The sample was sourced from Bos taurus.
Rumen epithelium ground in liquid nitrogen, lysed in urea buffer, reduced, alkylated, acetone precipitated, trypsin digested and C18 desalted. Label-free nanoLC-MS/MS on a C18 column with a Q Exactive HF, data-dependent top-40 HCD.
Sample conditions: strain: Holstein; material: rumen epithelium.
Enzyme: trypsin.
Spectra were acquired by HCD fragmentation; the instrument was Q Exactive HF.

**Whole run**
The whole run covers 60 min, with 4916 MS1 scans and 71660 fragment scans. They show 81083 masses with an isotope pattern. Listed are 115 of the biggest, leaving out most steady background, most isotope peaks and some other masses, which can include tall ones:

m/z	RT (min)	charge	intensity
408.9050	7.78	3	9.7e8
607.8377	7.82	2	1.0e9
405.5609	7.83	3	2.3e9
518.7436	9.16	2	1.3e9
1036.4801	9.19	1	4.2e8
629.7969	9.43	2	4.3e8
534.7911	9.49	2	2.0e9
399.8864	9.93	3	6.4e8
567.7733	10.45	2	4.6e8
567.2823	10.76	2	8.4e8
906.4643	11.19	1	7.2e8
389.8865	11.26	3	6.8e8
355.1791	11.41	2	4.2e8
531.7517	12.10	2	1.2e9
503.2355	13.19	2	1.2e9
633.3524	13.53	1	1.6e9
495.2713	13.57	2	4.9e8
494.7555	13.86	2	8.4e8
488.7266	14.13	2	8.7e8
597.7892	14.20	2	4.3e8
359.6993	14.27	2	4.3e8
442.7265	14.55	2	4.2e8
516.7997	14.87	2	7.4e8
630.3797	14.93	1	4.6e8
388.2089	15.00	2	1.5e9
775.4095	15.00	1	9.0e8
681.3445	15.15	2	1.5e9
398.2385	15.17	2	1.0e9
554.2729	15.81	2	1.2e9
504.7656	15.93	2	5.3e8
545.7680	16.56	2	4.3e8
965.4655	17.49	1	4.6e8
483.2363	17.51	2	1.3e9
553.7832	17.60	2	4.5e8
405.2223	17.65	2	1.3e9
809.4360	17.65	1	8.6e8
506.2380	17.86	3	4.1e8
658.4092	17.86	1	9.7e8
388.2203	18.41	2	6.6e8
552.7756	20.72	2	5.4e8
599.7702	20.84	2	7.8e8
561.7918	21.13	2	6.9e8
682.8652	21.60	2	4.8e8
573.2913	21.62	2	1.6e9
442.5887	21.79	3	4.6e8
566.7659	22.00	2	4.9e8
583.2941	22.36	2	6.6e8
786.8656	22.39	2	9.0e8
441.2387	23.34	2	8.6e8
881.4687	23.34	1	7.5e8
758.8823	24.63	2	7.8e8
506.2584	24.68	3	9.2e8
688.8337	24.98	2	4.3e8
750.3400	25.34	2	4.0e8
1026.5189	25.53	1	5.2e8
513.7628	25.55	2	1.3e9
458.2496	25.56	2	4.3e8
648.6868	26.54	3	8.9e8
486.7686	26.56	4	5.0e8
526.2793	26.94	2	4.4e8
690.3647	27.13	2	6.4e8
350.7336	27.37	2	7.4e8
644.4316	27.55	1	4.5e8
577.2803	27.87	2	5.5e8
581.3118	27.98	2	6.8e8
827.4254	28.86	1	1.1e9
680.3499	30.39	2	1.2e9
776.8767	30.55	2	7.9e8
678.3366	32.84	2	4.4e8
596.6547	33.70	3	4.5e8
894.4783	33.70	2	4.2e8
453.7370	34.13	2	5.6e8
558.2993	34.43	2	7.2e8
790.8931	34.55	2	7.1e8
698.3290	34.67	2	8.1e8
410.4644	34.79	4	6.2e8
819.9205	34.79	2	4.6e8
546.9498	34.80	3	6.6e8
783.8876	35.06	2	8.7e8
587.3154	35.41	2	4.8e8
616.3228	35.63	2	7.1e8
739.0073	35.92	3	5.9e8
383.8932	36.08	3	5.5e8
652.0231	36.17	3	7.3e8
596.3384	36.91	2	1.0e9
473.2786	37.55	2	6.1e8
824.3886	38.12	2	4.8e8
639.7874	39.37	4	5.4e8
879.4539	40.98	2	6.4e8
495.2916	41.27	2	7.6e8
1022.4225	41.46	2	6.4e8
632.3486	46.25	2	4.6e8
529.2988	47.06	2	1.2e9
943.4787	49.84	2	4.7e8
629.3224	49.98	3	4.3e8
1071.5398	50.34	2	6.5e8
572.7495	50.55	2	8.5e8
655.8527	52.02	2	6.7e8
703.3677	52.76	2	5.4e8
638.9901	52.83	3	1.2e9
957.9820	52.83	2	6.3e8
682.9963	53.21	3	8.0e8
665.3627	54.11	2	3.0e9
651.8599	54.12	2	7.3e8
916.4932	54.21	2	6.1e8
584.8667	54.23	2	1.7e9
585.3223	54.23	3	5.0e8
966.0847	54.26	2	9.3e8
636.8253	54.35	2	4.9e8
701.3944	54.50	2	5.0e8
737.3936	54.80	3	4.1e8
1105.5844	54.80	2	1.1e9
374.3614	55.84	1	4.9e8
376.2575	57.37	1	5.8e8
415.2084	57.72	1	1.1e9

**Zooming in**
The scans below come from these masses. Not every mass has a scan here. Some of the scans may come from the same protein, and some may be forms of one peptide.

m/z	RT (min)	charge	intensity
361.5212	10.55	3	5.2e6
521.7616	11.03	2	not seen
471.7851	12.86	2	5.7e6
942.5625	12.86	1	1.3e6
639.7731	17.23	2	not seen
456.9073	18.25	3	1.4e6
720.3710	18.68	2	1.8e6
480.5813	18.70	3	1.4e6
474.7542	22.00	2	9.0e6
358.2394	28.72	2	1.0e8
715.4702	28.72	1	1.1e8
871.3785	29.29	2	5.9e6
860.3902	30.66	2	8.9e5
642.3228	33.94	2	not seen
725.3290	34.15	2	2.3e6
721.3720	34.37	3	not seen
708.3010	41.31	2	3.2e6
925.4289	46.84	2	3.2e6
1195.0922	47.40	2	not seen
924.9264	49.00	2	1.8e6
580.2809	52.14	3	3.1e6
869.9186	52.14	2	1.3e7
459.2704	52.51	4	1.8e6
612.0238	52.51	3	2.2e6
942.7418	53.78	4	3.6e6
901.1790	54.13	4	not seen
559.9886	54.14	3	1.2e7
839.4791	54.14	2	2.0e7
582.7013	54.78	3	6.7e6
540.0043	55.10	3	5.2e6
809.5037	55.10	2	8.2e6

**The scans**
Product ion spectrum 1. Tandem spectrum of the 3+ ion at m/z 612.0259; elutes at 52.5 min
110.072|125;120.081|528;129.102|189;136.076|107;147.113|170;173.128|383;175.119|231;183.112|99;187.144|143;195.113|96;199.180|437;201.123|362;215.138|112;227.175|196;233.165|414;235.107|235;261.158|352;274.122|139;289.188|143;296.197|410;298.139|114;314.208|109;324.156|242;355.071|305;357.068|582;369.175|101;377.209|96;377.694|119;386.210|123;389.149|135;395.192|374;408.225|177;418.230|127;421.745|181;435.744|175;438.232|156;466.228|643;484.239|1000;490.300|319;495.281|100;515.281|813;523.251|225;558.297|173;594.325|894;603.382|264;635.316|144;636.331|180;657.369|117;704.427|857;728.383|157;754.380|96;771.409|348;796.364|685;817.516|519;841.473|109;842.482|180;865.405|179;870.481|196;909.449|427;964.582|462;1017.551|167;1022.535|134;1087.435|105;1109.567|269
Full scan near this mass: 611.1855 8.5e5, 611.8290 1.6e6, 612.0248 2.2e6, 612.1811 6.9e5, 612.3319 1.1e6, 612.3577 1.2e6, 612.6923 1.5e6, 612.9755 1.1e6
Peaks accounted for: y1+ +R (175.119); y3+ +TT (377.209); y4+ +L (490.300); y5+ +I (603.382); y6+ +T (704.427); y7+ +I (817.516); y8+ +F (964.582); b5+ (558.297); b6+ +V (657.369); b7+ +N (771.409); b7++ (386.210); b8+ +V (870.481); b8++ (435.744); b9+ +F (1017.551); b7-NH3+ (754.380); b7-NH3++ (377.694); a8+ (842.482); Imm-F (120.081)
Peptide call: RKGTDVNVFITILTTR - 99%
Likely interfering peptide: LSLLC[Carbamidomethyl]IDFNK (2+, m/z 611.83): y1+ (147.113); b2+ (201.123); y2+ (261.158); b3+ (314.208); y3+ (408.225); y4+ (523.251); y5+ (636.331); y6+ (796.364); y7+ (909.449); y8+ (1022.535); y9+ (1109.567)

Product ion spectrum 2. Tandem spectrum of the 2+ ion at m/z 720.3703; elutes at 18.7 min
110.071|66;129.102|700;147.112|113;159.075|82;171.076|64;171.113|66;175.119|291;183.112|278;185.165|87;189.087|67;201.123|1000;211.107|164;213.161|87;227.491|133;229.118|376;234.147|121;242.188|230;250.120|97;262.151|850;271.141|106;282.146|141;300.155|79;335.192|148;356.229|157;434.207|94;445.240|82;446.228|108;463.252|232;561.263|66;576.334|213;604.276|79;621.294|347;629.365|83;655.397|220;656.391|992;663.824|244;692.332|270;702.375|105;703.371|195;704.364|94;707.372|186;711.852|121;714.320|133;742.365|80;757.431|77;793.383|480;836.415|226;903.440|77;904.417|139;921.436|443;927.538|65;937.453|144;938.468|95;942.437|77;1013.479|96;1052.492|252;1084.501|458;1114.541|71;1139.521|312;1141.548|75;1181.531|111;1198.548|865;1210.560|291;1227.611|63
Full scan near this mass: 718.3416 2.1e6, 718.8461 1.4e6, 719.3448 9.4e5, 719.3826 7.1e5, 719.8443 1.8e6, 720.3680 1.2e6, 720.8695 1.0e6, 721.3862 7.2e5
Peaks accounted for: y1+ +R (175.119); y2+ +S (262.151); y5+ +PFD (621.294); y6+ +A (692.332); y7+ +T (793.383); y8+ +Q (921.436); y9+ +Y (1084.501); y10+ +N (1198.548); y11++ +K (663.824); b2+ +IK (242.188); b3+ +N (356.229); y5-NH3+ (604.276); y8-H2O+ (903.440); y8-NH3+ (904.417); y10-NH3+ (1181.531); precursor-NH3++ (711.852)
Peptide call: IKNYQTAPFDSR - 99%

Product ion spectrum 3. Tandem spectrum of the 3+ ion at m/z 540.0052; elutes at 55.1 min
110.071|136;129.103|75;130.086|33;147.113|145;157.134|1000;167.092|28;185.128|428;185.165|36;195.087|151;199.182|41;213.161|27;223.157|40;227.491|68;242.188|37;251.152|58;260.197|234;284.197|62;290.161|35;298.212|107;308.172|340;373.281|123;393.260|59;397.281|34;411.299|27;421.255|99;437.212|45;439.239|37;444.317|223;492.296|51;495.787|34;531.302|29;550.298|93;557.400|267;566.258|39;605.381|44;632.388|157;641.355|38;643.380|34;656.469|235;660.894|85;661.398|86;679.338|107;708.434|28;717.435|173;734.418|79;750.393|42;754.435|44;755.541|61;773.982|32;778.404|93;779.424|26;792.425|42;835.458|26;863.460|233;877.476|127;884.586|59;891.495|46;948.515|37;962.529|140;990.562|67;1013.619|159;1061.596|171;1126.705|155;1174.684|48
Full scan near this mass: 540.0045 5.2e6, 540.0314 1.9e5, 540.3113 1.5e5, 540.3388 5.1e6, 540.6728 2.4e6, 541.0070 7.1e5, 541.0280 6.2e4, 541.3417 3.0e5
Peaks accounted for: y1+ +K (147.113); y2+ +L (260.197); y3+ +L (373.281); y4+ +A (444.317); y5+ +L (557.400); y6+ +V (656.469); y7+ +V (755.541); y8+ +E (884.586); y9+ +E (1013.619); y10+ +L (1126.705); y11++ +H (632.388); y12++ +G (660.894); y13++ +L (717.435); y14++ +L (773.982); b2+ +AL (185.128); b3+ +L (298.212); b5+ +GH (492.296); b6+ +L (605.381); b7+ +E (734.418); b8+ +E (863.460); b9+ +V (962.529); b10+ +V (1061.596); b10++ (531.302); b11+ +L (1174.684); y1-H2O+ (129.103); y1-NH3+ (130.086); y2-H2O+ (242.188); y13-H2O++ (708.434); a2+ (157.134); internal GH-CO (167.092); internal VL-CO (185.165); internal GH (195.087); internal VL (213.161); internal HL-CO (223.157); internal HL (251.152); internal LLG (284.197); internal LGH (308.172); internal VLAL (397.281); internal LALL (411.299); internal LLGH (421.255); internal GHLE (437.212); Imm-H (110.071); y12++ 13C (661.398)
Peptide call: ALLGHLEEVVLALLK - 99%

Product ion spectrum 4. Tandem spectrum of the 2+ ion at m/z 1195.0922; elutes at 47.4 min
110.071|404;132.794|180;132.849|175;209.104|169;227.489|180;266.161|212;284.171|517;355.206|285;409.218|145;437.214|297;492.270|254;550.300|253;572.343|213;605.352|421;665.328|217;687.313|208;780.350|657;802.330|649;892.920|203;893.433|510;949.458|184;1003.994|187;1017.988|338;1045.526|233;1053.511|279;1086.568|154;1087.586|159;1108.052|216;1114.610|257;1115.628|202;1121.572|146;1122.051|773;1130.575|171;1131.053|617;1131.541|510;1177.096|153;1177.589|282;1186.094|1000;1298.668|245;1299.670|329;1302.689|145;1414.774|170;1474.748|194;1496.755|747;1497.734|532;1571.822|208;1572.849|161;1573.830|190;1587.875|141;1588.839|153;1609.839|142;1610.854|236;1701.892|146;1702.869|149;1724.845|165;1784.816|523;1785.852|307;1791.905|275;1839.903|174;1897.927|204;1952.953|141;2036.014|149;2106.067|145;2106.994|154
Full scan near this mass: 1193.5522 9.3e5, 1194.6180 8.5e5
Peaks accounted for: y2+ +HK (284.171); y3+ +A (355.206); y4+ +H (492.270); y5+ +L (605.352); y14+ (1496.755); y15+ +L (1609.839); y16+ +D (1724.845); y17+ +D (1839.903); y18+ +L (1952.953); y19++ +H (1045.526); b4+ (437.214); b5+ +L (550.300); b6+ +D (665.328); b7+ +D (780.350); b8+ +L (893.433); b17+ (1784.816); b17++ (892.920); b18+ +L (1897.927); b18++ (949.458); b19++ +H (1017.988); b20++ +A (1053.511); b21++ +H (1122.051); y2-H2O+ (266.161); a4+ (409.218); precursor-H2O++ (1186.094); internal HA (209.104); Imm-H (110.071); y15+ 13C (1610.854)
Peptide call: AVEHLDDLPGALSELSDLHAHK, carrying a sodium ion in place of a proton (+21.982 Da) at an undetermined site - 90%

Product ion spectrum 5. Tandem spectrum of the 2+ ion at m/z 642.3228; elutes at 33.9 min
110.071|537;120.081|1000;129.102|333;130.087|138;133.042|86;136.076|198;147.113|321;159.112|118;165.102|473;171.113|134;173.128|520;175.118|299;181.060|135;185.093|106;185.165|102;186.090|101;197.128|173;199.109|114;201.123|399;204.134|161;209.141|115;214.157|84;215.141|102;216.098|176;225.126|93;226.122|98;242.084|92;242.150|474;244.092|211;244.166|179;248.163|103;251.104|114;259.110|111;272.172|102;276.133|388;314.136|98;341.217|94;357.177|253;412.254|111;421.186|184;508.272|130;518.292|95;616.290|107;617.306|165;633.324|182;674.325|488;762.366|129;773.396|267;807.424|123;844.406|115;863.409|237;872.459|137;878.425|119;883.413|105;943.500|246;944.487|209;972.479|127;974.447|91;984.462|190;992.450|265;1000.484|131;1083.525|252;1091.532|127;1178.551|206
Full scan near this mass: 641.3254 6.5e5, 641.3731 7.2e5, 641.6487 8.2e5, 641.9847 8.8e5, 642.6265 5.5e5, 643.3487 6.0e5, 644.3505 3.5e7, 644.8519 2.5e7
Peaks accounted for: y1+ +K (147.113); y7+ (883.413); y8+ +T (984.462); y9+ +V (1083.525); b2+ +TV (201.123); b9+ (1000.484); y1-H2O+ (129.102); y1-NH3+ (130.087); a2+ (173.128); a9+ (972.479); precursor-H2O++ (633.324); Imm-H (110.071); Imm-F (120.081)
Peptide call: TVVTGIEMFHK with a sodium ion in place of a proton (+21.982 Da) (unlocalised) - 60%

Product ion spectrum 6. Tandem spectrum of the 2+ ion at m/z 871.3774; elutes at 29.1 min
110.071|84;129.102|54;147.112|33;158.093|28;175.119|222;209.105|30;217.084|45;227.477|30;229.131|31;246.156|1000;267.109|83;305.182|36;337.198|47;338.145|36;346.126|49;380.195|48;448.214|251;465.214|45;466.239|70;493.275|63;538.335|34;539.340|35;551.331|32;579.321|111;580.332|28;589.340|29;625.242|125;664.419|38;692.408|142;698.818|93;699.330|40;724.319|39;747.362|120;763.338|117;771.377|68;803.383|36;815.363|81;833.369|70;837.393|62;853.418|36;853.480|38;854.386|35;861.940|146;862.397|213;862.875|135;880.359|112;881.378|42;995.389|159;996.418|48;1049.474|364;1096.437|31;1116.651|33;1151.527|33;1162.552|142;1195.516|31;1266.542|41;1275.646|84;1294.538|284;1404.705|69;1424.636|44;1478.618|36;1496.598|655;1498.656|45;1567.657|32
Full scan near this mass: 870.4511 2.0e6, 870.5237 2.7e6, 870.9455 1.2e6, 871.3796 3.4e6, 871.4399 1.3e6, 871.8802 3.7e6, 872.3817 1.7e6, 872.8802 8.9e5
Peaks accounted for: y1+ +R (175.119); y2+ +A (246.156); y4+ +SD (448.214); y7+ +LAD (747.362); y8+ +D (862.397); y13++ (698.818); y14++ +E (763.338); b2+ +SE (217.084); b3+ +E (346.126); b8+ (880.359); b9+ +D (995.389); b12+ +LAD (1294.538); b14+ +SD (1496.598); y1-NH3+ (158.093); y2-NH3+ (229.131); a12+ (1266.542)
Peptide call: SEELAVNDDLADSDAR with a sodium ion in place of a proton (+21.982 Da); the site is not settled - 40%

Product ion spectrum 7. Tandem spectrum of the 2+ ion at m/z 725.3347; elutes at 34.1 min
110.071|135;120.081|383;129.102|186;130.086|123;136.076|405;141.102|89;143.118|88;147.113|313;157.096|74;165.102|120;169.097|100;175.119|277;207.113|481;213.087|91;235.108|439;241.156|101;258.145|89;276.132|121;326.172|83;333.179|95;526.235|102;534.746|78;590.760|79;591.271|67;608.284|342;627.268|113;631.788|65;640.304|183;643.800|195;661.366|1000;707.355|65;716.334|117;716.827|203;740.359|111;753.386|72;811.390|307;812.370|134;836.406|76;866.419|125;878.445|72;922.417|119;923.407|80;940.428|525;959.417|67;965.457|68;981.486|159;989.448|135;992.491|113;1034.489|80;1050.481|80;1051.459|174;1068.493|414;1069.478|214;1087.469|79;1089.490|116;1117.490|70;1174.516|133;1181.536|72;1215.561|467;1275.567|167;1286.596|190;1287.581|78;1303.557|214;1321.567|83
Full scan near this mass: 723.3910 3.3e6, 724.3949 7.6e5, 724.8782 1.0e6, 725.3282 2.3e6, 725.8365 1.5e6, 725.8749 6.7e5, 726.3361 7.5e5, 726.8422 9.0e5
Peaks accounted for: no assignments
Peptide call: unknown

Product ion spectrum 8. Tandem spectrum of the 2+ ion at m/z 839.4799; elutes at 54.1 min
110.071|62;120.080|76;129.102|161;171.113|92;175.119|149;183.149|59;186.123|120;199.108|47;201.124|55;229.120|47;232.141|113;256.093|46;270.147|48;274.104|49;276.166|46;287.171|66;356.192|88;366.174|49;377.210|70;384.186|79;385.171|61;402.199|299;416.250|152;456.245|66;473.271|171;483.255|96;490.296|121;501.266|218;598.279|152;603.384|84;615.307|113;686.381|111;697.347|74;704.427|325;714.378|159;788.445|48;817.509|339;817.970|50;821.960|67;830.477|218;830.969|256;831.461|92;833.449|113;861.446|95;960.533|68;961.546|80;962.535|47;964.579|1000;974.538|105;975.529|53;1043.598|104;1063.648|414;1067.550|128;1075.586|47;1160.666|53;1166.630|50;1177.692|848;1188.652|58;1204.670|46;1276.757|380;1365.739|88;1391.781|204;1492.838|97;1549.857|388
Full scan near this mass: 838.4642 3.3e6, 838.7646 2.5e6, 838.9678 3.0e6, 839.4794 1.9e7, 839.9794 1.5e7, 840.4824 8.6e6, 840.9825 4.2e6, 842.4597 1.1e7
Compared with scan 1, this peptide measures about 156.11 Da lighter. Recurring here: scan 1's y1+, y3+, y4+, y5+, y6+, y7+ and y8+. Moved by the same mass: that scan's b6+ to 501.266 (b5+ here), b7+ to 615.307 (b6+ here), b8+ to 714.378 (b7+ here), b9+ to 861.446 (b8+ here).
Peaks accounted for: y1+ +R (175.119); y2+ +T (276.166); y3+ +T (377.210); y4+ +L (490.296); y5+ +I (603.384); y6+ +T (704.427); y7+ +I (817.509); y8+ +F (964.579); y9+ +V (1063.648); y10+ +N (1177.692); y11+ +V (1276.757); y12+ +D (1391.781); y13+ +T (1492.838); y14+ +G (1549.857); b2+ +KG (186.123); b3+ +T (287.171); b4+ +D (402.199); b5+ +V (501.266); b6+ +N (615.307); b7+ +V (714.378); b8+ +F (861.446); b9+ +I (974.538); b10+ +T (1075.586); b11+ +I (1188.652); y4-NH3+ (473.271); y10-NH3+ (1160.666); b3-NH3+ (270.147); b4-H2O+ (384.186); b4-NH3+ (385.171); b5-H2O+ (483.255); b6-NH3+ (598.279); b7-NH3+ (697.347); a7+ (686.381); a8+ (833.449); precursor-H2O++ (830.477); precursor-NH3++ (830.969); internal GTD-H2O (256.093); internal GTD (274.104); Imm-F (120.080)
Peptide call: KGTDVNVFITILTTR - 99%

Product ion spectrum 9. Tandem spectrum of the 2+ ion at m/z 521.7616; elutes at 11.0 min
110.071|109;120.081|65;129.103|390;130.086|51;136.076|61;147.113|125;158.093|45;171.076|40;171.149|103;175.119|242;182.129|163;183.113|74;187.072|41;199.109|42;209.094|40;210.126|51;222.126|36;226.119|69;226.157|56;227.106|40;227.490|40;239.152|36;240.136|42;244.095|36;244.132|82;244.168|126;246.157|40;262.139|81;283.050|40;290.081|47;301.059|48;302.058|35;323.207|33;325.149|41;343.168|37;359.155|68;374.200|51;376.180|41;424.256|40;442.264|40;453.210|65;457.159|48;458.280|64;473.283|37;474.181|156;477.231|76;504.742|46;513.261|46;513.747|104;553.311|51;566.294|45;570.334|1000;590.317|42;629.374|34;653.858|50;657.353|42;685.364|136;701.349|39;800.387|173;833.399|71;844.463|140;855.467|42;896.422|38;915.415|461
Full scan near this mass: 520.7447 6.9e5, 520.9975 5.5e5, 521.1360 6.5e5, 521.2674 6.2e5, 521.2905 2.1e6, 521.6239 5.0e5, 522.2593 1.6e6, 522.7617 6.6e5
Peaks accounted for: no assignments
Peptide call: no reliable match

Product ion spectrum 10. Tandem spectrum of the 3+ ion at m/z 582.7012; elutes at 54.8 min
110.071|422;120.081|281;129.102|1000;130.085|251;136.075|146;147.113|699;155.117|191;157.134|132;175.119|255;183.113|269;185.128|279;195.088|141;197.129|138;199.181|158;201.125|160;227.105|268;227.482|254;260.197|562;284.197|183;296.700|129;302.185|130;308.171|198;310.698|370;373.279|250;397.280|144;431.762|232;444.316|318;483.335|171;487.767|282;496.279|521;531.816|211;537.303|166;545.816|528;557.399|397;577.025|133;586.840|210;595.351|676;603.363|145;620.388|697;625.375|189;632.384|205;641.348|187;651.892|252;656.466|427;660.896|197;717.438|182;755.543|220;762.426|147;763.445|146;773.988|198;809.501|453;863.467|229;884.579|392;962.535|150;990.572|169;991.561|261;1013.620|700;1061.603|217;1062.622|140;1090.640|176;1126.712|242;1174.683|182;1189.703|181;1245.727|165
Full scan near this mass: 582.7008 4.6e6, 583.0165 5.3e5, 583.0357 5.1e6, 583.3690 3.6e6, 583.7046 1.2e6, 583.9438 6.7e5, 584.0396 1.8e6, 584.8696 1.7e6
Against scan 3, this peptide measures about 128.09 Da heavier. Recurring here: that scan's y7+, y8+, y9+, y10+, y11++, y12++, y13++ and y14++. Moved by the same mass, divided by the ion's charge: scan 3's b5+ to 620.388 (b6+ here), b8+ to 991.561 (b9+ here), b9+ to 1090.640 (b10+ here), b10+ to 1189.703 (b11+ here), b10++ to 595.351 (b11++ here).
Peaks accounted for: y1+ +K (147.113); y2+ +L (260.197); y3+ +L (373.279); y4+ +A (444.316); y5+ +L (557.399); y6+ +V (656.466); y7+ +V (755.543); y8+ +E (884.579); y9+ +E (1013.620); y10+ +L (1126.712); y11++ +H (632.384); y12++ +G (660.896); y13++ +L (717.438); y14++ +L (773.988); y15++ +A (809.501); b5+ (483.335); b6+ +H (620.388); b6++ (310.698); b8++ +LE (431.762); b9+ +E (991.561); b9++ (496.279); b10+ +V (1090.640); b10++ (545.816); b11+ +V (1189.703); b11++ (595.351); b12++ +L (651.892); y1-H2O+ (129.102); y1-NH3+ (130.085); b2-NH3+ (183.113); b6-NH3+ (603.363); b6-NH3++ (302.185); b9-NH3++ (487.767); b10-NH3++ (537.303); b11-NH3++ (586.840); precursor-NH3+++ (577.025); internal AL-CO (157.134); internal AL (185.128); internal GH (195.088); internal LLG (284.197); internal LGH (308.171); internal VLAL (397.280); Imm-H (110.071)
Peptide call: KALLGHLEEVVLALLK - 99%

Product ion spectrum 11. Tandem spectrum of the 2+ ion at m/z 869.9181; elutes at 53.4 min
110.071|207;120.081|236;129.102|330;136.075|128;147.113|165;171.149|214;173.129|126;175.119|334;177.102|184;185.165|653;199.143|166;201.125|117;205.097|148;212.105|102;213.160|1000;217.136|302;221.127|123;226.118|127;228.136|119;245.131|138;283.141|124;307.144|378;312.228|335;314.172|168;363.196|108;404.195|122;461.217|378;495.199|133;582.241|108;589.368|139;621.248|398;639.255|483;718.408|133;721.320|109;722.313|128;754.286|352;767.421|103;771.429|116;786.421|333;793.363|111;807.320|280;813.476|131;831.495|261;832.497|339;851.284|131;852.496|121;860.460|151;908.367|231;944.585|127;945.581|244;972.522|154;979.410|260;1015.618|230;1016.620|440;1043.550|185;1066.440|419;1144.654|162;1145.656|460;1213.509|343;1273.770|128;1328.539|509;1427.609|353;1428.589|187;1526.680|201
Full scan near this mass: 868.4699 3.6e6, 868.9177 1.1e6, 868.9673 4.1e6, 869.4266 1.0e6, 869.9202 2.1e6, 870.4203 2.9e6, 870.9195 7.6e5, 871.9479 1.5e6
Peaks accounted for: y1+ +K (147.113); y2+ +C[Carbamidomethyl] (307.144); y3+ +P (404.195); y4+ +G (461.217); y5+ +C[Carbamidomethyl] (621.248); y6+ +W (807.320); y7+ +T (908.367); y8+ +A (979.410); y9+ +S (1066.440); y10+ +F (1213.509); y11+ +D (1328.539); y12+ +V (1427.609); y13+ +V (1526.680); b2+ +LV (213.160); b3+ +V (312.228); y1-H2O+ (129.102); a2+ (185.165); internal VV-CO (171.149); internal VV (199.143); internal VVD (314.172); Imm-F (120.081)
Peptide call: LVVVDFSATWC[Carbamidomethyl]GPC[Carbamidomethyl]K - 99%

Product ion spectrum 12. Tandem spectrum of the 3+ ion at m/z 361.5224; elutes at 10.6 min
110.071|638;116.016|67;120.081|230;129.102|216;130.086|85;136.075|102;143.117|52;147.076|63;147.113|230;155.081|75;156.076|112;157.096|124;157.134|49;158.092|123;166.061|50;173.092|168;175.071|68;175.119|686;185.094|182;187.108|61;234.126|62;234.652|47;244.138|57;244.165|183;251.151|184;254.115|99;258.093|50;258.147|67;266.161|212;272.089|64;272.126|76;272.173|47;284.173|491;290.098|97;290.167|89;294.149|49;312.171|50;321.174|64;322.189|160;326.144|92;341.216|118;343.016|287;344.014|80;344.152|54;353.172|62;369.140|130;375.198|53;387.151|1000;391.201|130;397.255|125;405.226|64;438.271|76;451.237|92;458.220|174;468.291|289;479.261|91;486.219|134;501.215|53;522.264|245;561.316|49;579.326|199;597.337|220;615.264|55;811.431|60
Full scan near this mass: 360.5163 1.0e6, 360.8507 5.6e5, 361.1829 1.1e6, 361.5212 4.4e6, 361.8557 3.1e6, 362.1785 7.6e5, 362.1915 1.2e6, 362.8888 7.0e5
Peaks accounted for: y1+ +K (147.113); y2+ +H (284.173); y3+ +L (397.255); y4+ +A (468.291); y4++ (234.652); y5+ +E (597.337); y7+ +DV (811.431); b2+ +PS (185.094); b3+ +S (272.126); b4+ +D (387.151); b5+ +V (486.219); b6+ +E (615.264); y1-H2O+ (129.102); y1-NH3+ (130.086); y2-H2O+ (266.161); y5-H2O+ (579.326); y5-H2O++ (290.167); b3-H2O+ (254.115); b4-H2O+ (369.140); a2+ (157.096); internal SS-CO (147.076); internal SS (175.071); internal LH (251.151); internal SSD-H2O (272.089); internal SSD (290.098); internal ALH (322.189); Imm-H (110.071)
Peptide call: PSSDVEALHK - 99%

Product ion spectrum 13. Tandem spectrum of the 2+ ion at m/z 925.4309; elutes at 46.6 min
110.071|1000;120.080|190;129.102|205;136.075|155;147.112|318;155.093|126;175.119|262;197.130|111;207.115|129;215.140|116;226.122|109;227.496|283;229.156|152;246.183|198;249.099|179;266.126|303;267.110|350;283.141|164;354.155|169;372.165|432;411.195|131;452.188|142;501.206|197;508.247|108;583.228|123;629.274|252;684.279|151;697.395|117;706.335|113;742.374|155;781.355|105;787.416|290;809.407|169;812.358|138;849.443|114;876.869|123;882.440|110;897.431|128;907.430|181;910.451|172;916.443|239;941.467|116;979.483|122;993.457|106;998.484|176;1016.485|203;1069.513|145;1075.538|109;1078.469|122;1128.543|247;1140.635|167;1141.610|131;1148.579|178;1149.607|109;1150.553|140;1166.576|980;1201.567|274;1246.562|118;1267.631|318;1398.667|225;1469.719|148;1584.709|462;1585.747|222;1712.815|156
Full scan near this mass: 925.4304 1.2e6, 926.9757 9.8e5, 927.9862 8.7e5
Peaks accounted for: y1+ +R (175.119); y7+ (941.467); y8+ +G (998.484); y9+ +A (1069.513); y10+ +P (1166.576); y11+ +T (1267.631); y12+ +M (1398.667); y13+ +A (1469.719); y14+ +D (1584.709); y15+ +Q (1712.815); b2+ +HQ (266.126); b4+ +DA (452.188); b5+ +M (583.228); b6+ +T (684.279); b2-NH3+ (249.099); Imm-H (110.071); Imm-F (120.080)
Peptide call: HQDAMTPAGLAFFQC[Carbamidomethyl]R - 99%

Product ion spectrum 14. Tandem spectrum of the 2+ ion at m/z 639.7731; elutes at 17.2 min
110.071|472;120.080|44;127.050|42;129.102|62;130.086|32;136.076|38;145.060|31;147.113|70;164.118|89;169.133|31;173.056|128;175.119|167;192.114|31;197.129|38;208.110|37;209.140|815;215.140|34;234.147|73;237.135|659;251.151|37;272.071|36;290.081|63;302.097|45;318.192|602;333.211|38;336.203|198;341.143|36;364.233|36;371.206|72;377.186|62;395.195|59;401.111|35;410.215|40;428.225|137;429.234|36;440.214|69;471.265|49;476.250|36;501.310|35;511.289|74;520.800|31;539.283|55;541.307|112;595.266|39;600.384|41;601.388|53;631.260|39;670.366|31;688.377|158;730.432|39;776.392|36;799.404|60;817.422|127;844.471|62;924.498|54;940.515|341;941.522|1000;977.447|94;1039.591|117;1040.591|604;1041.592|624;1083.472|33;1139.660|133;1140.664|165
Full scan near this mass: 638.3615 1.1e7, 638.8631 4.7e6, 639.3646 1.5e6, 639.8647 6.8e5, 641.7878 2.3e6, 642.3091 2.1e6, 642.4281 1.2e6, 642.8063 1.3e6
Peaks accounted for: y1+ +K (147.113); y2+ +S (234.147); y3+ +H (371.206); y4+ +G (428.225); y5+ +L (541.307); y6+ +F (688.377); y7+ +E (817.422); y8+ +C[Carbamidomethyl] (977.447); b2+ +GD (173.056); b3+ +E (302.097); y1-H2O+ (129.102); y1-NH3+ (130.086); y4-H2O+ (410.215); y6-H2O+ (670.366); y7-H2O+ (799.404); a2+ (145.060); precursor-NH3++ (631.260); Imm-H (110.071); Imm-F (120.080)
Peptide call: GDEC[Carbamidomethyl]EFLGHSK - 99%
Likely interfering peptide: HVVPNEVVVQR (2+, m/z 638.36): y1+ (175.119); b2+ (237.135); b3+ (336.203); y5+ (600.384); y8+ (940.515); y9+ (1039.591)

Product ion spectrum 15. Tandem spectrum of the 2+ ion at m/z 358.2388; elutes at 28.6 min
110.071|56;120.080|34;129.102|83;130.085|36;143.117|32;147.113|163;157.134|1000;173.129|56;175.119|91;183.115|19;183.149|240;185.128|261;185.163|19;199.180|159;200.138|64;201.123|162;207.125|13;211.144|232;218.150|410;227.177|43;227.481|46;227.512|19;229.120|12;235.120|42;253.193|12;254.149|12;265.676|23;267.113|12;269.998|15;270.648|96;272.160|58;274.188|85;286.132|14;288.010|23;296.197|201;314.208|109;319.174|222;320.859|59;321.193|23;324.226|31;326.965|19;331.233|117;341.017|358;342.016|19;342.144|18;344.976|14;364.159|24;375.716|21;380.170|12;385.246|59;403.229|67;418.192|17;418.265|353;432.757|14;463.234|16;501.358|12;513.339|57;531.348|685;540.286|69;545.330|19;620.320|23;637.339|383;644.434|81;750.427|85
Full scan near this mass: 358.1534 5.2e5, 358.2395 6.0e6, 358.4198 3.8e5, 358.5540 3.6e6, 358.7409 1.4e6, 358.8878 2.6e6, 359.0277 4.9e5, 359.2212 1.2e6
Peaks accounted for: y1+ +K (147.113); y2+ +A (218.150); y3+ +L (331.233); y4+ +S (418.265); y5+ +L (531.348); y6+ +L (644.434); b2+ +AL (185.128); b4+ +LS (385.246); y1-H2O+ (129.102); y1-NH3+ (130.085); y2-H2O+ (200.138); y2-NH3+ (201.123); y3-NH3+ (314.208); y5-H2O+ (513.339); a2+ (157.134); internal LL-CO (199.180); internal LL (227.177); internal SLA-H2O (254.149); internal SLA (272.160)
Peptide call: ALLSLAK - 95%

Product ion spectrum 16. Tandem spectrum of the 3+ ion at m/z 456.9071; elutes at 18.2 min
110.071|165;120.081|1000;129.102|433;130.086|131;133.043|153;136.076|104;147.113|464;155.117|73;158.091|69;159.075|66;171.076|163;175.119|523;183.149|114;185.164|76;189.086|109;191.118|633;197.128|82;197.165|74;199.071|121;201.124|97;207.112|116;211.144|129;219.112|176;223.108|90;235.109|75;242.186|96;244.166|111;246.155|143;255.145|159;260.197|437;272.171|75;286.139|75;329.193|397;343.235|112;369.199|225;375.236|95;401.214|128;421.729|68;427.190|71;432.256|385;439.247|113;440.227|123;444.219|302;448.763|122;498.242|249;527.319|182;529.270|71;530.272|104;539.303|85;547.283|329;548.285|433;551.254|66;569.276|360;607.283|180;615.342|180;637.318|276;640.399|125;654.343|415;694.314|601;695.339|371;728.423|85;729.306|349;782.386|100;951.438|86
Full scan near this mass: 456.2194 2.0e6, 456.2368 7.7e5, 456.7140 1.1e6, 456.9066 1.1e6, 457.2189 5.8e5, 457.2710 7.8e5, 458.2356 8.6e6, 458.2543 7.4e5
Peaks accounted for: y1+ +R (175.119); y3+ +GH (369.199); y4+ +E (498.242); y5+ +A (569.276); y6+ +C[Carbamidomethyl] (729.306); b2+ +KL (242.186); b5+ +VDA (527.319); b6+ +L (640.399); b10++ (529.270); y1-NH3+ (158.091); b4-NH3+ (439.247); Imm-H (110.071); Imm-C(cam) (133.043)
Peptide call: KLVDALC[Carbamidomethyl]AEGHR - 99%

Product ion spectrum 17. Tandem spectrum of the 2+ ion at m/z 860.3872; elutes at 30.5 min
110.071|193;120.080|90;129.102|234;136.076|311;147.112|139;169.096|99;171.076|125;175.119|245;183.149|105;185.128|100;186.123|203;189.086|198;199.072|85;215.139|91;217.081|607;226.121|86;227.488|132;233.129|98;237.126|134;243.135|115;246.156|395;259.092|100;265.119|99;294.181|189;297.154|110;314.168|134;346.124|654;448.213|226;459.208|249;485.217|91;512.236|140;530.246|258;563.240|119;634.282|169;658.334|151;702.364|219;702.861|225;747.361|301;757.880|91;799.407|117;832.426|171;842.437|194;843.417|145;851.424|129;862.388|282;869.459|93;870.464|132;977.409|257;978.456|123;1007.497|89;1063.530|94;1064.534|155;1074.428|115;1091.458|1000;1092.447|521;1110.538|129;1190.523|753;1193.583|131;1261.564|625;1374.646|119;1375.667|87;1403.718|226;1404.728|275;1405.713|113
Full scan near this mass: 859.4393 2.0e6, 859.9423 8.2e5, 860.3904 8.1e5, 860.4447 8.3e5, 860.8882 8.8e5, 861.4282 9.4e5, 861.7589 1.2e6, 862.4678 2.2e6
Peaks accounted for: y1+ +R (175.119); y2+ +A (246.156); y4+ +SD (448.213); y5+ +D (563.240); y6+ +A (634.282); y7+ +L (747.361); y8+ +D (862.388); y9+ +D (977.409); y10+ +N (1091.458); y11+ +V (1190.523); y12+ +A (1261.564); y13+ +L (1374.646); b2+ +SE (217.081); b3+ +E (346.124); b4+ +L (459.208); b5+ +A (530.246); y10-NH3+ (1074.428); b2-H2O+ (199.072); b5-H2O+ (512.236); a2+ (189.086); internal LA (185.128); internal EL-CO (215.139); internal EL (243.135); internal EE (259.092); internal ELA (314.168)
Peptide call: SEELAVNDDLADSDAR - 99%

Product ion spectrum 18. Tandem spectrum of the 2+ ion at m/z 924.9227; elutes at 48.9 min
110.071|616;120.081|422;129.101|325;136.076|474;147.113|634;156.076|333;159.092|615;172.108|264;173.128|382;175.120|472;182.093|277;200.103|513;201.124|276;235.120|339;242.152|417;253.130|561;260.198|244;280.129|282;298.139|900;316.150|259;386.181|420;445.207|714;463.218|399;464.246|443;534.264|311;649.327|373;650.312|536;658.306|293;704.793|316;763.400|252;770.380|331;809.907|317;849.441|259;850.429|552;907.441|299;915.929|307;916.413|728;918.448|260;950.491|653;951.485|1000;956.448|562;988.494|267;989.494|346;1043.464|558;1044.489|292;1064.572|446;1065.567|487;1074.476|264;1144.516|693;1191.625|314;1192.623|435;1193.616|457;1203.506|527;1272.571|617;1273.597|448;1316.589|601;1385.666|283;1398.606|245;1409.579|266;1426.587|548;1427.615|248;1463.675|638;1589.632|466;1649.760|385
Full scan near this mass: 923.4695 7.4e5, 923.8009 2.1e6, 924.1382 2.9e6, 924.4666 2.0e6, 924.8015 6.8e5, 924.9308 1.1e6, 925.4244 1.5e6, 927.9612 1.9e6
Peaks accounted for: y1+ +K (147.113); y2+ +I (260.198); y8+ (1074.476); y9+ +E (1203.506); y10+ +I (1316.589); y11+ +F (1463.675); y12+ +W (1649.760); b2+ +QA (200.103); b3+ +W (386.181); b11+ (1426.587); b12+ +Y (1589.632); y1-H2O+ (129.101); b2-H2O+ (182.093); b11-NH3+ (1409.579); a2+ (172.108); precursor-H2O++ (915.929); precursor-NH3++ (916.413); Imm-F (120.081); Imm-Y (136.076); Imm-W (159.092)
Peptide call: QAWFIENEEQEYIK with a sodium ion in place of a proton (+21.982 Da) (unlocalised) - 90%

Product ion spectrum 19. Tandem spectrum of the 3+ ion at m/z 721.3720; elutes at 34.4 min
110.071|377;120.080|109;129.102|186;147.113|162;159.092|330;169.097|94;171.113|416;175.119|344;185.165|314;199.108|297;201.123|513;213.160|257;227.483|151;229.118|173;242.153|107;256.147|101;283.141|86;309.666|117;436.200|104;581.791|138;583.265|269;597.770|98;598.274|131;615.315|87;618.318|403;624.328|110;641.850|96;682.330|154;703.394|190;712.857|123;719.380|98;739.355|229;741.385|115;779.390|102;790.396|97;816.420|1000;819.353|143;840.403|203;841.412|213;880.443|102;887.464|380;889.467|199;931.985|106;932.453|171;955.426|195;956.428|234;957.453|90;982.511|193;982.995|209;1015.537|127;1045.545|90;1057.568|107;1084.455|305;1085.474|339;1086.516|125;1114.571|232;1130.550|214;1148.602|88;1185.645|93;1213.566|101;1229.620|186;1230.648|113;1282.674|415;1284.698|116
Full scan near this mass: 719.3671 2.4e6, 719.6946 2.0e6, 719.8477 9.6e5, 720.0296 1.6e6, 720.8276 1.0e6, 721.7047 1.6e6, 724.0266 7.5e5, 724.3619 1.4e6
Peaks accounted for: y1+ +R (175.119); y6+ (618.318); y6++ (309.666); y7+ +T (719.380); y8+ +P (816.420); y9+ +A (887.464); y11+ +GL (1057.568); y12+ +G (1114.571); y13+ +A (1185.645); y14+ +P (1282.674); y14++ (641.850); y19++ (889.467); y20++ +W (982.511); b2+ +TP (199.108); b8+ (880.443); b12++ (581.791); b6-H2O+ (624.328); a2+ (171.113); internal PA (169.097); internal LS (201.123); internal GLA (242.153); internal PAGG (283.141); Imm-H (110.071); Imm-W (159.092)
Peptide call: TPWGLSTHPAGGLAPTPSTGTR - 75%

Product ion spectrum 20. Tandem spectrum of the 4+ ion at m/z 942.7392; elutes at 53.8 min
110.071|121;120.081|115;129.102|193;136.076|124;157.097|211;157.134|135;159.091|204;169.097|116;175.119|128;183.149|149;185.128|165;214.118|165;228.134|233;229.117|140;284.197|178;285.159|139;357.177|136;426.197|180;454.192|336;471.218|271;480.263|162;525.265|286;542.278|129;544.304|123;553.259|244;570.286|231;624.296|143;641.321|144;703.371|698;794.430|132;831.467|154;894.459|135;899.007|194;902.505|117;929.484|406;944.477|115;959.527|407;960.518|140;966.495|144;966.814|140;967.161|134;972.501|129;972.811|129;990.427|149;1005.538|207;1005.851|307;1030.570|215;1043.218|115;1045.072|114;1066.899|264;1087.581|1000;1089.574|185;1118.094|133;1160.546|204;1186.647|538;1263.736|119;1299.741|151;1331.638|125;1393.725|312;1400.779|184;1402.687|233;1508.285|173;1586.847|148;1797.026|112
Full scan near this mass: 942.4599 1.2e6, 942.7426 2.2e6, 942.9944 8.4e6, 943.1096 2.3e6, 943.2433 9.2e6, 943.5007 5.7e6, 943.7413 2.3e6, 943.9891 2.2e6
Peaks accounted for: no assignments
Peptide call: no peptide assigned

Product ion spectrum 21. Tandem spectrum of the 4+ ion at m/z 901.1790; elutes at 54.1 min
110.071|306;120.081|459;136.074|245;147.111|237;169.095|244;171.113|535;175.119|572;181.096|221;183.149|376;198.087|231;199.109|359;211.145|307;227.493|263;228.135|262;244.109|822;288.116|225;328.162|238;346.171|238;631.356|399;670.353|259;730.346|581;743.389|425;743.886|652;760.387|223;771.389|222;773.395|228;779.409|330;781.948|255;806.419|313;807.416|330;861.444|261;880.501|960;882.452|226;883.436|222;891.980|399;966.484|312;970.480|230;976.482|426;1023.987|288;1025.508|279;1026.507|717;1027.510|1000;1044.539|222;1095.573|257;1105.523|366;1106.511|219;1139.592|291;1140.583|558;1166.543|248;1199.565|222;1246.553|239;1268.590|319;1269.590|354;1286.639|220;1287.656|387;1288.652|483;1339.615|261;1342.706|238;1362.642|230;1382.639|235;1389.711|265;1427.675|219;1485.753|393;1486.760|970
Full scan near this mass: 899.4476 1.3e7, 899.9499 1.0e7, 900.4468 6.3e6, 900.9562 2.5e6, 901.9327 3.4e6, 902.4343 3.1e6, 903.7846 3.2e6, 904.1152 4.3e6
Peaks accounted for: y1+ +R (175.119); y7+ (760.387); y18++ (1023.987); y21++ +DGL (1166.543); y22++ +C[Carbamidomethyl] (1246.553); b2+ +IG (171.113); Imm-H (110.071); Imm-F (120.081); Imm-Y (136.074)
Peptide call: IGETPLADSILC[Carbamidomethyl]DGLTDAFHNYHMGITAENVAR - 60%

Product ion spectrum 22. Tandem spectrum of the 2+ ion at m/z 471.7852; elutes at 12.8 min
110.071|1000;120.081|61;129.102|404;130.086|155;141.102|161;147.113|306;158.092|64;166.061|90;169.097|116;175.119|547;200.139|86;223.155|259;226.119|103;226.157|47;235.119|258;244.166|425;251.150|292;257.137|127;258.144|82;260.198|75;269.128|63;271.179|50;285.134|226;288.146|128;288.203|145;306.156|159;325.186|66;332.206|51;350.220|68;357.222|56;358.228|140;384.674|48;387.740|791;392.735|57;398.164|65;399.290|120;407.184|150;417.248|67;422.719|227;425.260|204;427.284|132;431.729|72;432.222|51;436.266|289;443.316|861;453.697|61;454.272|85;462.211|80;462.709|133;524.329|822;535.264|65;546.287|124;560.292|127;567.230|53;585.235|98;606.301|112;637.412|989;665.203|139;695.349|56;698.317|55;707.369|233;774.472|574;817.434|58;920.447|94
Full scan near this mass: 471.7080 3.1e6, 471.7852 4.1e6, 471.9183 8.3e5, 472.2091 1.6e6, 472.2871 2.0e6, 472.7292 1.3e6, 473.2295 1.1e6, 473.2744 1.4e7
Peaks accounted for: y1+ +R (175.119); y2+ +L (288.203); y3+ +H (425.260); y4+ +V (524.329); y5+ +L (637.412); y6+ +H (774.472); y6++ (387.740); y7++ +P (436.266); b2+ +AP (169.097); b3+ +H (306.156); y1-NH3+ (158.092); y2-NH3+ (271.179); b3-H2O+ (288.146); a2+ (141.102); internal HL-CO (223.155); internal PH (235.119); internal HL (251.150); internal HLV (350.220); Imm-H (110.071)
Peptide call: APHLVHLR - 99%

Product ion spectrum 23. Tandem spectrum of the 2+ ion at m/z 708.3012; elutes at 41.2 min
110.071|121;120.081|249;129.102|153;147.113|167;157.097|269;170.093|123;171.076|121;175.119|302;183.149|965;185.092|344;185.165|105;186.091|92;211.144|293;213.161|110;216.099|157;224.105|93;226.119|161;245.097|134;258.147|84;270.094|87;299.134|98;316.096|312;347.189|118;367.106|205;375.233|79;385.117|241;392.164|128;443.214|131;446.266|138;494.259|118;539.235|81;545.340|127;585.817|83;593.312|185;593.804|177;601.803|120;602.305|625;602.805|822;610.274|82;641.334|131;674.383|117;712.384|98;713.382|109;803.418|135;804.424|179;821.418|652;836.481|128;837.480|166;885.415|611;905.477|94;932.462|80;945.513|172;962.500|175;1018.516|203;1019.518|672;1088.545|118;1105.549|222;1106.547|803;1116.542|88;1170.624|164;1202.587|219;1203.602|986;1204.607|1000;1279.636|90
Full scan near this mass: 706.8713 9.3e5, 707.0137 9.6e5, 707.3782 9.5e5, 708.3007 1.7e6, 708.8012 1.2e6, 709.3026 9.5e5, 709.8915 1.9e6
Peaks accounted for: y1+ +K (147.113); y3+ +AE (347.189); y4+ +F (494.259); y5+ +F (641.334); y7+ +PM[Oxidation] (885.415); y7++ (443.214); b3+ +C[Pyro-carbamidomethyl]AT (316.096); y1-H2O+ (129.102); y2-H2O+ (258.147); y7-CH4SO+ (821.418); b4-H2O+ (385.117); Imm-F (120.081)
Peptide call: C[Pyro-carbamidomethyl]ATSQPM[Oxidation]FFAEK - 30%; else C[Pyro-carbamidomethyl]ATSQP[Oxidation]MFFAEK - 10%

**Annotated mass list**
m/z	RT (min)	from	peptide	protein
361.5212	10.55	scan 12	PSSDVEALHK	ANXA1
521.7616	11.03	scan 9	unknown	-
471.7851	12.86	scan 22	APHLVHLR	ACAT2
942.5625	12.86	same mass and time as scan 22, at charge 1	APHLVHLR	ACAT2
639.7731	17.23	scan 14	GDEC[Carbamidomethyl]EFLGHSK	TUFM
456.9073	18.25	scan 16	KLVDALC[Carbamidomethyl]AEGHR	DTYMK
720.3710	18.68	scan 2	IKNYQTAPFDSR	COX6B1
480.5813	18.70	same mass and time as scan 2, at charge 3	IKNYQTAPFDSR	COX6B1
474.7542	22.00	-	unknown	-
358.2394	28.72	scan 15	ALLSLAK	ANXA1
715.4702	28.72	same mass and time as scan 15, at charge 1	ALLSLAK	ANXA1
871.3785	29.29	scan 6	SEELAVNDDLADSDAR and a sodium ion in place of a proton (+21.982 Da), position not fixed by the fragments (only a guess)	ANXA1, if the peptide is right
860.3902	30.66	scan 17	SEELAVNDDLADSDAR	ANXA1
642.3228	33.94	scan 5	TVVTGIEMFHK with a sodium ion in place of a proton (+21.982 Da); the site is not settled (uncertain)	TUFM, if the peptide is right
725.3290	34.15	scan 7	unknown	-
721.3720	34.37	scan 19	TPWGLSTHPAGGLAPTPSTGTR (uncertain)	-
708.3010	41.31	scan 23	C[Pyro-carbamidomethyl]ATSQPM[Oxidation]FFAEK (only a guess)	ANXA1, if the peptide is right
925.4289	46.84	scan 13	HQDAMTPAGLAFFQC[Carbamidomethyl]R	MRPL38
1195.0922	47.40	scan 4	AVEHLDDLPGALSELSDLHAHK with a sodium ion in place of a proton (+21.982 Da) (unlocalised)	HBA (or a close relative)
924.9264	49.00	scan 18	QAWFIENEEQEYIK and a sodium ion in place of a proton (+21.982 Da), position not fixed by the fragments	ANXA1
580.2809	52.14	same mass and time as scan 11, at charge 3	LVVVDFSATWC[Carbamidomethyl]GPC[Carbamidomethyl]K	TXN
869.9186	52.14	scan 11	LVVVDFSATWC[Carbamidomethyl]GPC[Carbamidomethyl]K	TXN
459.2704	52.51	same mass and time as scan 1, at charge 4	RKGTDVNVFITILTTR	ANXA1
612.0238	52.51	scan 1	RKGTDVNVFITILTTR	ANXA1
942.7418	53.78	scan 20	unknown	-
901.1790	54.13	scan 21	IGETPLADSILC[Carbamidomethyl]DGLTDAFHNYHMGITAENVAR (uncertain)	a variant or close relative of ACAT2, if the peptide is right
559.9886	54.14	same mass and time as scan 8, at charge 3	KGTDVNVFITILTTR	ANXA1
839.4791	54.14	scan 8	KGTDVNVFITILTTR	ANXA1
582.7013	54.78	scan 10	KALLGHLEEVVLALLK	ANXA1
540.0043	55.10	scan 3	ALLGHLEEVVLALLK	ANXA1
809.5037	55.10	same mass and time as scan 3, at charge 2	ALLGHLEEVVLALLK	ANXA1

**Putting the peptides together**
- Scans 1, 3, 8, 10, 12, 15, 17 and 18: 8 peptides of Annexin A1 (ANXA1, P46193). These scans cover residues 10-23, 44-53, 98-113, 179-185, 189-204 and 213-228 of its 346 residues. Scans 6 and 23 may belong here too.